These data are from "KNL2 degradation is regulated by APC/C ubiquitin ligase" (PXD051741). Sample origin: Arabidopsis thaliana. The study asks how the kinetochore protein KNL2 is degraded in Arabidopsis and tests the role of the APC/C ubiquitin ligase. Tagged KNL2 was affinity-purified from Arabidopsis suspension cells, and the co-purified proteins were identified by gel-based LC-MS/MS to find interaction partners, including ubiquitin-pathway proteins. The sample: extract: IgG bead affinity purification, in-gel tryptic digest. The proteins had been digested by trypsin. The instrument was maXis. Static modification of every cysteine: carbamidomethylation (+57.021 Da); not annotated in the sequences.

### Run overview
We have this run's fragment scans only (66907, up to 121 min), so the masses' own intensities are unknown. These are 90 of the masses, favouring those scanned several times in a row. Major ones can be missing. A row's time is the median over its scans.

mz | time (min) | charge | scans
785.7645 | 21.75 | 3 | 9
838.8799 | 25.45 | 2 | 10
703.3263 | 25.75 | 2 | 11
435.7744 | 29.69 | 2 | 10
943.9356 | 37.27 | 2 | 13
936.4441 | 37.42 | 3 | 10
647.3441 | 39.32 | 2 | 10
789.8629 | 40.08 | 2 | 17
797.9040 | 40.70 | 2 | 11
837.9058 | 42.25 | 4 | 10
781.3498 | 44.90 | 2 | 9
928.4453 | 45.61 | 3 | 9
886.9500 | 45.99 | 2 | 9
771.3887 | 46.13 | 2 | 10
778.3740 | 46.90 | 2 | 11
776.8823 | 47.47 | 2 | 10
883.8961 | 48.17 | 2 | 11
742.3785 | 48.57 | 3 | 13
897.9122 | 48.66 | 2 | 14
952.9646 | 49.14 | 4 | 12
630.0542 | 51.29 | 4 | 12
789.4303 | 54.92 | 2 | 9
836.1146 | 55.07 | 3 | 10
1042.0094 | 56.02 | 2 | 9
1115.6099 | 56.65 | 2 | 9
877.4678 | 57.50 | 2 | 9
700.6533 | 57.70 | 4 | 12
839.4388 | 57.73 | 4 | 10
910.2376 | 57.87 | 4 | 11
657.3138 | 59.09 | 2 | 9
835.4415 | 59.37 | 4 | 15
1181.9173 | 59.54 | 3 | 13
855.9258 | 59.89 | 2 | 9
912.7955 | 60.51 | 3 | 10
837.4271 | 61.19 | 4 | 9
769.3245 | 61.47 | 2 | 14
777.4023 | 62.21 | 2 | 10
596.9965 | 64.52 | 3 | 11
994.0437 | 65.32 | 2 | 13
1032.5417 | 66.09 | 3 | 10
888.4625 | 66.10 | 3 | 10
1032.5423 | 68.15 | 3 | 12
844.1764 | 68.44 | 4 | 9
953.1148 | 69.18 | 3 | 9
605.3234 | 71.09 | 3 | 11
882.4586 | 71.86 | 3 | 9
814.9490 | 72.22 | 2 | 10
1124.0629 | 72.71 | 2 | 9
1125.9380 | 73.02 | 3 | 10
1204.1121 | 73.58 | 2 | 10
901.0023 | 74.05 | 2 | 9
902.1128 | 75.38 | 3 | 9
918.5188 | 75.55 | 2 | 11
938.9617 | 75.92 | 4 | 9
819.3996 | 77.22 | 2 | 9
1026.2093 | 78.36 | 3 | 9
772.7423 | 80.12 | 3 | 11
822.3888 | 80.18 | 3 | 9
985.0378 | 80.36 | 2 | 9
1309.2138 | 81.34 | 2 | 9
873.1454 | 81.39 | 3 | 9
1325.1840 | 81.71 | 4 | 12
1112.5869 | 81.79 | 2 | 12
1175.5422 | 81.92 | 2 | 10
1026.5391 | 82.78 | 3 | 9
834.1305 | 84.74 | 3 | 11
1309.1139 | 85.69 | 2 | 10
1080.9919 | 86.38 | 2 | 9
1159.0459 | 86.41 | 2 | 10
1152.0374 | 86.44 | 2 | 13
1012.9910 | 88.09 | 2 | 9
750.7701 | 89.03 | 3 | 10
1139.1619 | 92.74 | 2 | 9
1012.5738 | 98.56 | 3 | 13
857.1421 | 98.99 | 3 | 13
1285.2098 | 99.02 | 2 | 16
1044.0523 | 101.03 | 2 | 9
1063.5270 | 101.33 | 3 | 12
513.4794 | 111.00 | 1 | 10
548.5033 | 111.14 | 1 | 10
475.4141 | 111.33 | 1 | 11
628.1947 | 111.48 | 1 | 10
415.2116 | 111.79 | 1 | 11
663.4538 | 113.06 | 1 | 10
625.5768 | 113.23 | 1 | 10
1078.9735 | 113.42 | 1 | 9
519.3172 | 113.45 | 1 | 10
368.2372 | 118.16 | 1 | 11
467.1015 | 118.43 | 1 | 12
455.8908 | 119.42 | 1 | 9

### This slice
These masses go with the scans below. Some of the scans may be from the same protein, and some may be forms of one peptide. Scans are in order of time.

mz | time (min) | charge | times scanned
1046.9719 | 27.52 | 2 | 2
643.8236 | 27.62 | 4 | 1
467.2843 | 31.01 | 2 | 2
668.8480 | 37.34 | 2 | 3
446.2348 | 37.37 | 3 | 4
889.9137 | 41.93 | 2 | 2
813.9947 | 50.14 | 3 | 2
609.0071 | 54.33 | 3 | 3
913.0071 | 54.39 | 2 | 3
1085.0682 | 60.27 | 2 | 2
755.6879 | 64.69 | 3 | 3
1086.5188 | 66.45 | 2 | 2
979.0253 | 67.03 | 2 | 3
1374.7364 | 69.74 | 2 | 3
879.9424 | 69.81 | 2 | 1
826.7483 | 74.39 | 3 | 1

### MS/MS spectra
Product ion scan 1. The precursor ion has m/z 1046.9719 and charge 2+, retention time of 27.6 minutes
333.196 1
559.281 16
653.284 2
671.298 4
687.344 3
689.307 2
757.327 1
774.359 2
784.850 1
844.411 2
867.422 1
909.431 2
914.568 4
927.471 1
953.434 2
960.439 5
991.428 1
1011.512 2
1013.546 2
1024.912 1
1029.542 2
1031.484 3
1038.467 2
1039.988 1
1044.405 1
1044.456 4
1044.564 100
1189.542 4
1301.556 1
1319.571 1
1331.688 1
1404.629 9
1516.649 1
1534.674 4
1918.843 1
Rank 1: DASQSTVSQSAADASQPEASR
Certainty: good
Lower-ranked matches: nothing close
Protein: SWI/SNF complex subunit SWI3D (SWI3D, Q8VY05)
Fragment ions: 559.28 = y5+ | 671.30 = b7-H2O+ | 687.34 = y6+ | 689.31 = b7+ | 774.36 = y7+ | 960.44 = y9+ | 991.43 = b10+ | 1031.48 = y10+ | 1038.47 = p-NH3++ | 1044.46 = b11-H2O+ | 1189.54 = y12+ | 1301.56 = b14-H2O+ | 1319.57 = b14+ | 1404.63 = y14+ | 1516.65 = b16-H2O+ | 1534.67 = b16+ | 1918.84 = b20+

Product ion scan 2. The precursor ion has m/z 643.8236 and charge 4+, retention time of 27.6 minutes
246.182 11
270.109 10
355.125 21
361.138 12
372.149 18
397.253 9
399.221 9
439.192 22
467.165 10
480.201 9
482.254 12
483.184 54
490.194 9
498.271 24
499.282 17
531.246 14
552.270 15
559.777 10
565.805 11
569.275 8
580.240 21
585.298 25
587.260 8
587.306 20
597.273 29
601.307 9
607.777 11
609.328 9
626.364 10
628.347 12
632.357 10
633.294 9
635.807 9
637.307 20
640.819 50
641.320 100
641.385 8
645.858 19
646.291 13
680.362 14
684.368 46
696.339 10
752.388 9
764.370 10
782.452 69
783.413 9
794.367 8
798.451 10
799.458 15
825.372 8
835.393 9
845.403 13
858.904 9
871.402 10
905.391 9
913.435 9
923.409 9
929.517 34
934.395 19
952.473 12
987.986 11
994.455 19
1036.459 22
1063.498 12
Rank 1: ALENGLADVDSQAASSKPANSKPSSK
Certainty: tentative
Lower-ranked matches: nothing close
Protein: Probable E3 ubiquitin-protein ligase ARI5 (ARI5, Q8L829), if the peptide is right
Fragment ions: 565.81 = y11++ | 609.33 = y12++ | 680.36 = y14++ | 913.44 = b19++ | 952.47 = y19++ | 987.99 = y20++

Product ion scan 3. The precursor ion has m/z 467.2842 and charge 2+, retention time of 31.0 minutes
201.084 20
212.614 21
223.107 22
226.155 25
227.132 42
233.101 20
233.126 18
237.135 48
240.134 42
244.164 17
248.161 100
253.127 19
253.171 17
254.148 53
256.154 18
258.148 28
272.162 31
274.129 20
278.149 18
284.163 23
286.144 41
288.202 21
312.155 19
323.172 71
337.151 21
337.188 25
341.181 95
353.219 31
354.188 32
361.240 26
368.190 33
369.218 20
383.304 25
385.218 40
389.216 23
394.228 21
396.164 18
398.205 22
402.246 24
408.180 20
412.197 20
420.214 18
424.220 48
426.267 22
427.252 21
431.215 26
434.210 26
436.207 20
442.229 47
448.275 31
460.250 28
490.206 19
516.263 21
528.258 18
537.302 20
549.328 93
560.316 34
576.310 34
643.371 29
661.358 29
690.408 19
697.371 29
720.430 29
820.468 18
Rank 1: LTGLTTVTK
Certainty: fair
Lower-ranked matches: LTGLTSITK, speculative
The fragments do not clearly separate these candidates.
Fragment ions, assuming the first: 244.16 = a3+ | 248.16 = y2+ | 254.15 = b3-H2O+ | 272.16 = b3+ | 448.28 = y4+ | 549.33 = y5+ | 820.47 = y8+

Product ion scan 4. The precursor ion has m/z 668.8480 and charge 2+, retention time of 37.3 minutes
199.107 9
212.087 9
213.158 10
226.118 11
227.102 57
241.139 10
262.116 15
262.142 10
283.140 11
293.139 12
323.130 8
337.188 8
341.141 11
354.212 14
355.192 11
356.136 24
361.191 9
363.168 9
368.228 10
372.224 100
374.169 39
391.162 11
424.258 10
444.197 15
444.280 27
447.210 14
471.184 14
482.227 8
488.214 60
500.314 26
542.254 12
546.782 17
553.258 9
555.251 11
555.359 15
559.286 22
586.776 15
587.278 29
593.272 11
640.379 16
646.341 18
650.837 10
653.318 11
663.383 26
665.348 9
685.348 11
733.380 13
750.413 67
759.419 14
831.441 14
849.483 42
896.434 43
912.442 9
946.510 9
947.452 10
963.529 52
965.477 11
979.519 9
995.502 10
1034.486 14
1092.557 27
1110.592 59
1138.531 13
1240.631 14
Rank 1: LMENVASIFQGK
Certainty: good
Lower-ranked matches: nothing close
Protein: Tropinone reductase homolog At2g29170 (At2g29170, Q9ZW04)
Fragment ions: 374.17 = b3+ | 471.18 = b4-NH3+ | 488.21 = b4+ | 546.78 = y10++ | 559.29 = a5+ | 587.28 = b5+ | 733.38 = y7-NH3+ | 750.41 = y7+ | 849.48 = y8+ | 946.51 = y9-NH3+ | 963.53 = y9+ | 1092.56 = y10+

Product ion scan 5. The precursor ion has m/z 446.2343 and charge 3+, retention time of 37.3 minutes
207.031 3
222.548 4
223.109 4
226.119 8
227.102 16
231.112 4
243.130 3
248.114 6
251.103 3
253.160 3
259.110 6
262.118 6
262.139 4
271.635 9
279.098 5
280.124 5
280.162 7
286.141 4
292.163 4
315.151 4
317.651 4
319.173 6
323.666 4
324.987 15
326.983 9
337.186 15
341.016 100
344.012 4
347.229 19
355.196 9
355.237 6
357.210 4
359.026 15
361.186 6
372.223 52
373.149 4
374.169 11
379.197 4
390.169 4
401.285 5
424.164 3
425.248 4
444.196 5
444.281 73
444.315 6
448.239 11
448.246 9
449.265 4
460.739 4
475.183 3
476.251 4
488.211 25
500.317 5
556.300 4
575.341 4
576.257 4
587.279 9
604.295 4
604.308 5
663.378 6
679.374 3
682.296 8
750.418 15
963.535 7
Same neutral mass as scan 4, at another charge and at about the same time. Shared peaks include scan 4's b3+, b4+, b5+, y7+ and y9+.
Rank 1: LMENVASIFQGK
Certainty: good
Lower-ranked matches: nothing close
Protein: Tropinone reductase homolog At2g29170 (At2g29170, Q9ZW04)
Fragment ions: 374.17 = b3+ | 425.25 = y8++ | 488.21 = b4+ | 587.28 = b5+ | 679.37 = y6+ | 750.42 = y7+ | 963.54 = y9+

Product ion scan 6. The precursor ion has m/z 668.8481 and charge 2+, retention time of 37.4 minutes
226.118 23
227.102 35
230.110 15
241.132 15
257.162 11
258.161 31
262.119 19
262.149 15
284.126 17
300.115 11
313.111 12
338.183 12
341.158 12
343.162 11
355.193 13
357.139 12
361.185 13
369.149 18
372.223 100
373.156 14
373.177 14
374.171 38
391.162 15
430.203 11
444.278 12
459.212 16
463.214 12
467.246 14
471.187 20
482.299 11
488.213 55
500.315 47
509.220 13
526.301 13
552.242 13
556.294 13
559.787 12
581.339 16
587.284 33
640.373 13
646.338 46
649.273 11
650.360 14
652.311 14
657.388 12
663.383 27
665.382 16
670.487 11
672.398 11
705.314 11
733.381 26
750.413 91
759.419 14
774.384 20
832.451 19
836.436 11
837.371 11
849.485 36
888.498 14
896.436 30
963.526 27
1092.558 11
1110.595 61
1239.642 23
Same precursor as scan 4 and at about the same time. The peaks in common include scan 4's b3+, b4+, b5+, y7+, y8+, y9+ and y10+.
Rank 1: LMENVASIFQGK
Certainty: good
Lower-ranked matches: nothing close
Protein: Tropinone reductase homolog At2g29170 (At2g29170, Q9ZW04)
Fragment ions: 343.16 = ENV internal | 374.17 = b3+ | 471.19 = b4-NH3+ | 488.21 = b4+ | 587.28 = b5+ | 733.38 = y7-NH3+ | 750.41 = y7+ | 832.45 = y8-NH3+ | 849.49 = y8+ | 963.53 = y9+ | 1092.56 = y10+

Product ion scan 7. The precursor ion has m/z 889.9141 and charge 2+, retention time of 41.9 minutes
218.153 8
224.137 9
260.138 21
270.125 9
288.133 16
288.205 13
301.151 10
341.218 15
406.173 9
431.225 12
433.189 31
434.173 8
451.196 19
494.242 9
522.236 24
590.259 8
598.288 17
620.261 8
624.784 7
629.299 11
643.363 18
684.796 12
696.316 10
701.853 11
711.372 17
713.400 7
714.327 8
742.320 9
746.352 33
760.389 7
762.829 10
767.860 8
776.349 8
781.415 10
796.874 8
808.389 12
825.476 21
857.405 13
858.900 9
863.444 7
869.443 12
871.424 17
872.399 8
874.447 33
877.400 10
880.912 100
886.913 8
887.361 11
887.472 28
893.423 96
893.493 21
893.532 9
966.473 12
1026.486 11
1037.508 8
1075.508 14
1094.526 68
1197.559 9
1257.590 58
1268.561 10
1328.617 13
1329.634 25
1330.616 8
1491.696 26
Rank 1: WTYAYGYYLQDHAK
Certainty: firm
Lower-ranked matches: nothing close
Protein: Probable E3 ubiquitin-protein ligase ARI5 (ARI5, Q8L829)
Fragment ions: 218.15 = y2+ | 260.14 = a2+ | 270.13 = b2-H2O+ | 288.13 = b2+ | 433.19 = b3-H2O+ | 451.20 = b3+ | 494.24 = a4+ | 522.24 = b4+ | 598.29 = y5+ | 629.30 = y10++ | 711.37 = y6+ | 714.33 = a6+ | 742.32 = b6+ | 746.35 = y12++ | 796.87 = y13++ | 857.41 = y7-NH3+ | 874.45 = y7+ | 880.91 = p-H2O++ | 887.36 = b7-H2O+ | 1037.51 = y8+ | 1094.53 = y9+ | 1257.59 = y10+ | 1328.62 = y11+ | 1491.70 = y12+

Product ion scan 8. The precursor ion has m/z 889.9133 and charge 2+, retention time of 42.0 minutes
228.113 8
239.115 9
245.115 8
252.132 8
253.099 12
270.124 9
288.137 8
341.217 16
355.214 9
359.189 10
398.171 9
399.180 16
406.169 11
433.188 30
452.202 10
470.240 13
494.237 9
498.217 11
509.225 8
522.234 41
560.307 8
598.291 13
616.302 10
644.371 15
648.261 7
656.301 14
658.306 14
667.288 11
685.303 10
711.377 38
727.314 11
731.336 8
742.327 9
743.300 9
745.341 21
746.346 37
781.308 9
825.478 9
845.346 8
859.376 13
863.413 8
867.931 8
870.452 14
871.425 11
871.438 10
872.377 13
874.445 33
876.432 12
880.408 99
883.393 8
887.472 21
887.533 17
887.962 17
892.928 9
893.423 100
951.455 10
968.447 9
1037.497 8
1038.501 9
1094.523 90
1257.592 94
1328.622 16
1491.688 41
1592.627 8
The same precursor as scan 7 and at about the same time. Recurring here: that scan's y6+, y7+, y8+, y9+, y10+, y11+, y12+ and y12++.
Rank 1: WTYAYGYYLQDHAK
Certainty: firm
Lower-ranked matches: nothing close
Protein: Probable E3 ubiquitin-protein ligase ARI5 (ARI5, Q8L829)
Fragment ions: 270.12 = b2-H2O+ | 288.14 = b2+ | 355.21 = y3+ | 398.17 = YAY internal | 433.19 = b3-H2O+ | 470.24 = y4+ | 494.24 = a4+ | 522.23 = b4+ | 598.29 = y5+ | 656.30 = y11-NH3++ | 667.29 = b5-H2O+ | 685.30 = b5+ | 711.38 = y6+ | 742.33 = b6+ | 746.35 = y12++ | 874.45 = y7+ | 1037.50 = y8+ | 1038.50 = y8+ 13C | 1094.52 = y9+ | 1257.59 = y10+ | 1328.62 = y11+ | 1491.69 = y12+

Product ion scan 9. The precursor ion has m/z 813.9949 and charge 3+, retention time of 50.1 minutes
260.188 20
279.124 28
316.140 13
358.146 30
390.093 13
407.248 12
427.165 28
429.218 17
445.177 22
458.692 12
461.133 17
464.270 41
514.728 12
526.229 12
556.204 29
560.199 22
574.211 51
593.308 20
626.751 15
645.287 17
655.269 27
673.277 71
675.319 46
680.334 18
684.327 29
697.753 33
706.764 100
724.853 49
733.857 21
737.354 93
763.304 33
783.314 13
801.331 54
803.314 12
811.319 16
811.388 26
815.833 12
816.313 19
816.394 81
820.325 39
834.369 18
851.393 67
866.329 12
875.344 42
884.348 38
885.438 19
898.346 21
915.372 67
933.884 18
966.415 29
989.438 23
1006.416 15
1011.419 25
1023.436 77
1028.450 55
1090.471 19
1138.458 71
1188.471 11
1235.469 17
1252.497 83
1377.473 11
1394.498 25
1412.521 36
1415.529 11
Rank 1: no reliable match

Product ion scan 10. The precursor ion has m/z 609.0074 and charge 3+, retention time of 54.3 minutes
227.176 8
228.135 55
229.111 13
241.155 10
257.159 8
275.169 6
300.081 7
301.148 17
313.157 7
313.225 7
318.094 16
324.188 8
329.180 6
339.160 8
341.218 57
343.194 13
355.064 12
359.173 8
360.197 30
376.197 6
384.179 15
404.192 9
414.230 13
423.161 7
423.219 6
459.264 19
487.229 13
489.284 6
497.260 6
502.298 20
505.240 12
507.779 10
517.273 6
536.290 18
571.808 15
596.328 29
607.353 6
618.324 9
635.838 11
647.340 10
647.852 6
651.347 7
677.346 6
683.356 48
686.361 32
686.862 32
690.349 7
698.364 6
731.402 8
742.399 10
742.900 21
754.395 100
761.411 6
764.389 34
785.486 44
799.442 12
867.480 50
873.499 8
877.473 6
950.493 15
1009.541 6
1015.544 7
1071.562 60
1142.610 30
Rank 1: NILITGAAGFIASHVANR
Certainty: firm
Lower-ranked matches: nothing close
Protein: Trifunctional UDP-glucose 4,6-dehydratase/UDP-4-keto-6-deoxy-D-glucose 3,5-epimerase/UDP-4-keto-L-rhamnose-reductase RHM1 (RHM1, Q9SYM5) (or a close relative)
Fragment ions: 227.18 = IL internal | 228.14 = b2+ | 301.15 = TGAA internal | 313.23 = a3+ | 324.19 = b3-NH3+ | 341.22 = b3+ | 360.20 = y3+ | 459.26 = y4+ | 507.78 = y9++ | 536.29 = y10++ | 571.81 = y11++ | 596.33 = y5+ | 635.84 = y13++ | 683.36 = y6+ | 686.36 = y14++ | 686.86 = y14++ 13C | 742.90 = y15++ | 754.40 = y7+ | 799.44 = y16++ | 867.48 = y8+ | 1071.56 = y10+ | 1142.61 = y11+

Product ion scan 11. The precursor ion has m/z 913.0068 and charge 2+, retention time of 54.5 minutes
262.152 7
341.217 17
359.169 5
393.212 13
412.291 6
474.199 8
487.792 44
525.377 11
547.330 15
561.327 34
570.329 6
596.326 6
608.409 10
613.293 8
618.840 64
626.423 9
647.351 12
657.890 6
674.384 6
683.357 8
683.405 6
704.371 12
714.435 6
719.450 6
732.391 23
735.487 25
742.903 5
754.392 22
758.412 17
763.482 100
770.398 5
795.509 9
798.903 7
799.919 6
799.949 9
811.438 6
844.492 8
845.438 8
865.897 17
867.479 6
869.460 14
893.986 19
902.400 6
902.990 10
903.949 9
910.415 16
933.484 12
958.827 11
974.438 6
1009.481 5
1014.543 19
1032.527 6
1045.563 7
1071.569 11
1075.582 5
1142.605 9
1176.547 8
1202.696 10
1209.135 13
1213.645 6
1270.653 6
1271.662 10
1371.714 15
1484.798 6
Same neutral mass as scan 10, at another charge and at about the same time. The peaks in common include that scan's b3+, y5+, y6+, y7+, y8+, y10+, y11+ and y15++.
Rank 1: NILITGAAGFIASHVANR
Certainty: firm
Lower-ranked matches: nothing close
Protein: Trifunctional UDP-glucose 4,6-dehydratase/UDP-4-keto-6-deoxy-D-glucose 3,5-epimerase/UDP-4-keto-L-rhamnose-reductase RHM1 (RHM1, Q9SYM5) (or a close relative)
Fragment ions: 341.22 = b3+ | 596.33 = y5+ | 683.36 = y6+ | 683.41 = b7+ | 742.90 = y15++ | 754.39 = y7+ | 867.48 = y8+ | 1014.54 = y9+ | 1071.57 = y10+ | 1142.61 = y11+ | 1213.65 = y12+ | 1270.65 = y13+ | 1371.71 = y14+ | 1484.80 = y15+

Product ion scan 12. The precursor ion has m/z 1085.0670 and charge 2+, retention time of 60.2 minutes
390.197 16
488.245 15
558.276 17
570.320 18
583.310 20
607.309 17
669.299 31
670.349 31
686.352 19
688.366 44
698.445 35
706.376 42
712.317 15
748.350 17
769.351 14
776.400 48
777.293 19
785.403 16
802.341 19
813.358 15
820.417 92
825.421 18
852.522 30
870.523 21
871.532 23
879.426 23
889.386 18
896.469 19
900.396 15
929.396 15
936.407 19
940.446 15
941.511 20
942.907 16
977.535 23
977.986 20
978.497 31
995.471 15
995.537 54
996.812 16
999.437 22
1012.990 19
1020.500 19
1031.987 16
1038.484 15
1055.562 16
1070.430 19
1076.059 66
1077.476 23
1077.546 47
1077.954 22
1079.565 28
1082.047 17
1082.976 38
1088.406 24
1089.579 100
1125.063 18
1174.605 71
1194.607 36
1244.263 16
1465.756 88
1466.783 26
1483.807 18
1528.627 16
Rank 1: QIGINCPIVPGIMPINNYR
Certainty: good
Lower-ranked matches: nothing close
Protein: a variant or close relative of Methylenetetrahydrofolate reductase (NADH) 2 (MTHFR2, O80585)
Fragment ions: 669.30 = b6-NH3+ | 776.40 = y6+ | 879.43 = b8-NH3+ | 896.47 = b8+ | 977.54 = b9-H2O+ | 978.50 = b9-NH3+ | 995.54 = b9+ | 1076.06 = p-H2O++ | 1077.55 = y9+ | 1174.61 = y10+ | 1466.78 = y13-NH3+ | 1483.81 = y13+

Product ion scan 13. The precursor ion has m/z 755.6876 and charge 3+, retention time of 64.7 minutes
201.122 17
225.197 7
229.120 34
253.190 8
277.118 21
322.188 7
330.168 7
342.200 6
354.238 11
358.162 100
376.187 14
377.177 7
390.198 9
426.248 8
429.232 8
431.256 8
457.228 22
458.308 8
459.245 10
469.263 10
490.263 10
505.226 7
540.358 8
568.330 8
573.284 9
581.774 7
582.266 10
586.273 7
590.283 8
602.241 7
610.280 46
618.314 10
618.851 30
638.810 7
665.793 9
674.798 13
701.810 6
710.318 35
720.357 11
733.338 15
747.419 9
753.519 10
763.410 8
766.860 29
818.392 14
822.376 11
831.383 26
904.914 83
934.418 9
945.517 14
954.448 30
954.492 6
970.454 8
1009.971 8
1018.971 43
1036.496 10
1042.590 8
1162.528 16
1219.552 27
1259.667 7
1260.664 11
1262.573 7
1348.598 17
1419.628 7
Rank 1: DIEVFELAEGPSEEFNHFR
Certainty: firm
Lower-ranked matches: nothing close
Protein: Probable E3 ubiquitin-protein ligase ARI5 (ARI5, Q8L829)
Fragment ions: 201.12 = a2+ | 229.12 = b2+ | 277.12 = FE internal | 322.19 = y2+ | 330.17 = a3+ | 342.20 = IEV internal | 358.16 = b3+ | 376.19 = EVF internal | 429.23 = a4+ | 457.23 = b4+ | 459.25 = y3+ | 505.23 = EVFE internal | 573.28 = y4+ | 581.77 = y9++ | 610.28 = y10++ | 665.79 = y11-H2O++ | 674.80 = y11++ | 701.81 = y12-NH3++ | 710.32 = y12++ | 720.36 = y5+ | 733.34 = b6+ | 766.86 = y13++ | 822.38 = y14-H2O++ | 831.38 = y14++ | 904.91 = y15++ | 954.45 = y16++ | 1009.97 = y17-H2O++ | 1018.97 = y17++ | 1162.53 = y9+ | 1219.55 = y10+ | 1348.60 = y11+ | 1419.63 = y12+

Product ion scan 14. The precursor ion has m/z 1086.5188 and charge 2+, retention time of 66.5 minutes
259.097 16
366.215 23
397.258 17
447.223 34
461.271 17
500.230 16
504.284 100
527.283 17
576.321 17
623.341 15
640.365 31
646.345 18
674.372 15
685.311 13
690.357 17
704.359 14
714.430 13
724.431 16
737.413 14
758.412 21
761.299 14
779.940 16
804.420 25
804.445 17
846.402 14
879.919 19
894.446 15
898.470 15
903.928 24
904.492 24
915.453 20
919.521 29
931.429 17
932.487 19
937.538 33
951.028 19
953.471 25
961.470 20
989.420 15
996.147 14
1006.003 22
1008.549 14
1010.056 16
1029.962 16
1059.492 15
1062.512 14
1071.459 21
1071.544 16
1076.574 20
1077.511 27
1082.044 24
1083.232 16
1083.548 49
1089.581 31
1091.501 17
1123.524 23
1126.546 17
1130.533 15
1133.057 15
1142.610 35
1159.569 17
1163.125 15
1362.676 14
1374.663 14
Rank 1: SYLYCEDVAEAFEVVLHK
Certainty: tentative
Lower-ranked matches: nothing close
Protein: Trifunctional UDP-glucose 4,6-dehydratase/UDP-4-keto-6-deoxy-D-glucose 3,5-epimerase/UDP-4-keto-L-rhamnose-reductase RHM1 (RHM1, Q9SYM5) (or a close relative), if the peptide is right
Fragment ions: 397.26 = y3+ | 527.28 = y9-H2O++ | 724.43 = y6+ | 961.47 = y16++ | 1077.51 = p-H2O++ | 1142.61 = y10+

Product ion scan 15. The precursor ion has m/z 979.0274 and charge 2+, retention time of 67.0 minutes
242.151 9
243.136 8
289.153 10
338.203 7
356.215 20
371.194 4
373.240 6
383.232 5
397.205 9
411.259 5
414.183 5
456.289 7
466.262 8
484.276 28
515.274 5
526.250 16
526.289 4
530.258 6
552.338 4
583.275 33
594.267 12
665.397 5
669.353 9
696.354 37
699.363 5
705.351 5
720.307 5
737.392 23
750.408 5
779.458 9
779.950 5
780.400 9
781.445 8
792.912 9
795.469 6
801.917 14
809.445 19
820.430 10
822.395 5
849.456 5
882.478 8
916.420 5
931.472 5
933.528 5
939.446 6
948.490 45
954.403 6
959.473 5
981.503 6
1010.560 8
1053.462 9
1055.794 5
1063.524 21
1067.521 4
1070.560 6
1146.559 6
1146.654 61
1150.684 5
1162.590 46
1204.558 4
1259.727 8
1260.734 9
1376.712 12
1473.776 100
Rank 1: EIIQPTIVDPASFNVWK
Certainty: firm
Lower-ranked matches: nothing close
Protein: Methylenetetrahydrofolate reductase (NADH) 2 (MTHFR2, O80585)
Fragment ions: 242.15 = IQ internal | 243.14 = b2+ | 338.20 = b3-H2O+ | 356.22 = b3+ | 411.26 = PTIV internal | 466.26 = b4-H2O+ | 484.28 = b4+ | 526.29 = PTIVD internal | 737.39 = y13++ | 780.40 = y6+ | 792.91 = y14-NH3++ | 795.47 = b7+ | 849.46 = y15-NH3++ | 931.47 = y8-NH3+ | 948.49 = y8+ | 1063.52 = y9+ | 1162.59 = y10+ | 1376.71 = y12+ | 1473.78 = y13+

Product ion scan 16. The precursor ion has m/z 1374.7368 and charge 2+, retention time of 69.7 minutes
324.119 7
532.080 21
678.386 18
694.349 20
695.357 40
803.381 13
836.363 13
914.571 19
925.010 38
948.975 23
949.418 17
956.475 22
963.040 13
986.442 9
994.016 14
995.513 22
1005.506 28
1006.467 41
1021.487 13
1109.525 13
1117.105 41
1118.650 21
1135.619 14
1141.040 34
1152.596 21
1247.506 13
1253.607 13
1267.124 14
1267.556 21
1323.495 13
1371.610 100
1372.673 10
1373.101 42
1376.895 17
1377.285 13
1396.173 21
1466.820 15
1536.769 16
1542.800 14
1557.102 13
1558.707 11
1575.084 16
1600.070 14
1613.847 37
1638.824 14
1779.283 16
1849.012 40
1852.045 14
Rank 1: none found

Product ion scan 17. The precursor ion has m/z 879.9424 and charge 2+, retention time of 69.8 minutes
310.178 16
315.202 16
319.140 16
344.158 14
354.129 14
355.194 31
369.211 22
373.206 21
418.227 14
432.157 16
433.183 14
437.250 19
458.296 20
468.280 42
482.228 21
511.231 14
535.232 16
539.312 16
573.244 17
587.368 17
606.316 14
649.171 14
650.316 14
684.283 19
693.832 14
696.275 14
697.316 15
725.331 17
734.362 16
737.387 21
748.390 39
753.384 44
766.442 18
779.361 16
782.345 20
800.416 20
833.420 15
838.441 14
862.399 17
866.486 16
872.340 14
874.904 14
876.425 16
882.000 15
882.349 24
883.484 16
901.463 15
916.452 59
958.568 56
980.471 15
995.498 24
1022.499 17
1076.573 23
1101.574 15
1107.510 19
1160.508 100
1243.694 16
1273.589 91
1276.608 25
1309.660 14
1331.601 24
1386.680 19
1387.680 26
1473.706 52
Rank 1: SVVSIIDEYFSTGDVK
Certainty: firm
Lower-ranked matches: nothing close
Protein: MA3 DOMAIN-CONTAINING TRANSLATION REGULATORY FACTOR 1 (MRF1, Q94BR1)
Fragment ions: 355.19 = b4-H2O+ | 373.21 = b4+ | 418.23 = y4+ | 468.28 = b5-H2O+ | 606.32 = y6+ | 693.83 = y12++ | 753.38 = y7+ | 916.45 = y8+ | 1160.51 = y10+ | 1273.59 = y11+ | 1386.68 = y12+ | 1387.68 = y12+ 13C | 1473.71 = y13+

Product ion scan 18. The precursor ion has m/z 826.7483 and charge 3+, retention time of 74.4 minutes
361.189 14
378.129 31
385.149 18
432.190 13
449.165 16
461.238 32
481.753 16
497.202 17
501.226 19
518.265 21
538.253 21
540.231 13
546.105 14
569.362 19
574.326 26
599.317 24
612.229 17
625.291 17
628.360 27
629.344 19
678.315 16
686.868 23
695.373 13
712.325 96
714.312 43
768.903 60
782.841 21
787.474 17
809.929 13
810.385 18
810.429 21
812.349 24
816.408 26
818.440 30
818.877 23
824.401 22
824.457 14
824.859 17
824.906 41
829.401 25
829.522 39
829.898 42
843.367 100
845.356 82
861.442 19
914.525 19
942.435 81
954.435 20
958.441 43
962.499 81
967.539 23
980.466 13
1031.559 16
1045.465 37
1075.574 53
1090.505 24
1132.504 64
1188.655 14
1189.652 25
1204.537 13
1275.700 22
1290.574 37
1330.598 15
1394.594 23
Rank 1: ASLHPDDLLLLSNFVMSSESFR
Certainty: good
Lower-ranked matches: nothing close
Protein: Vacuolar fusion protein MON1 homolog (MON1, Q9SKN1)
Fragment ions: 361.19 = NFV internal | 481.75 = b9++ | 538.25 = y4+ | 625.29 = y5+ | 629.34 = b12-H2O++ | 686.87 = b13-NH3++ | 695.37 = b13++ | 712.33 = y6+ | 768.90 = b14++ | 809.93 = b15-NH3++ | 810.43 = b15-NH3++ 13C | 818.44 = b15++ | 843.37 = y7+ | 942.44 = y8+ | 962.50 = b9+ | 1075.57 = b10+ | 1188.66 = b11+ | 1275.70 = b12+ | 1290.57 = y11+

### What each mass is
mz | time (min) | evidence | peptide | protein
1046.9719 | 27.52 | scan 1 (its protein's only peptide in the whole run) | DASQSTVSQSAADASQPEASR | SWI3D (rests on one peptide)
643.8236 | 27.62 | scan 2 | ALENGLADVDSQAASSKPANSKPSSK (uncertain) | ARI5, if the peptide is right
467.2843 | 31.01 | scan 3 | LTGLTTVTK (uncertain) | -
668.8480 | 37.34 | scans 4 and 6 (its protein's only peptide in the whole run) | LMENVASIFQGK | At2g29170 (rests on one peptide)
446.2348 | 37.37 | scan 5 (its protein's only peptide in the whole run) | LMENVASIFQGK | At2g29170 (rests on one peptide)
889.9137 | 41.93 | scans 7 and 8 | WTYAYGYYLQDHAK | ARI5
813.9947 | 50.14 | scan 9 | unknown | -
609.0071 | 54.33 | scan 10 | NILITGAAGFIASHVANR | RHM1 (or a close relative)
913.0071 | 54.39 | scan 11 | NILITGAAGFIASHVANR | RHM1 (or a close relative)
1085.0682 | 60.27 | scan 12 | QIGINCPIVPGIMPINNYR | a variant or close relative of MTHFR2
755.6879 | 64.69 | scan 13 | DIEVFELAEGPSEEFNHFR | ARI5
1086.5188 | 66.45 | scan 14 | SYLYCEDVAEAFEVVLHK (uncertain) | RHM1 (or a close relative), if the peptide is right
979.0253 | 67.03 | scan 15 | EIIQPTIVDPASFNVWK | MTHFR2
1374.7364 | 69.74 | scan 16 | unknown | -
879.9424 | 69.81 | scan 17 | SVVSIIDEYFSTGDVK | MRF1
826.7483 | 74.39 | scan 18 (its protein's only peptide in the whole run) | ASLHPDDLLLLSNFVMSSESFR | MON1 (rests on one peptide)

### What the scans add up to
- Scans 7, 8 and 13: 2 peptides of Probable E3 ubiquitin-protein ligase ARI5 (ARI5, Q8L829). These scans cover residues 428-441 and 466-484 of its 552 residues. Scan 2 may belong here too.
- Scans 12 and 15: 2 peptides of Methylenetetrahydrofolate reductase (NADH) 2 (MTHFR2, O80585) or of its close relatives.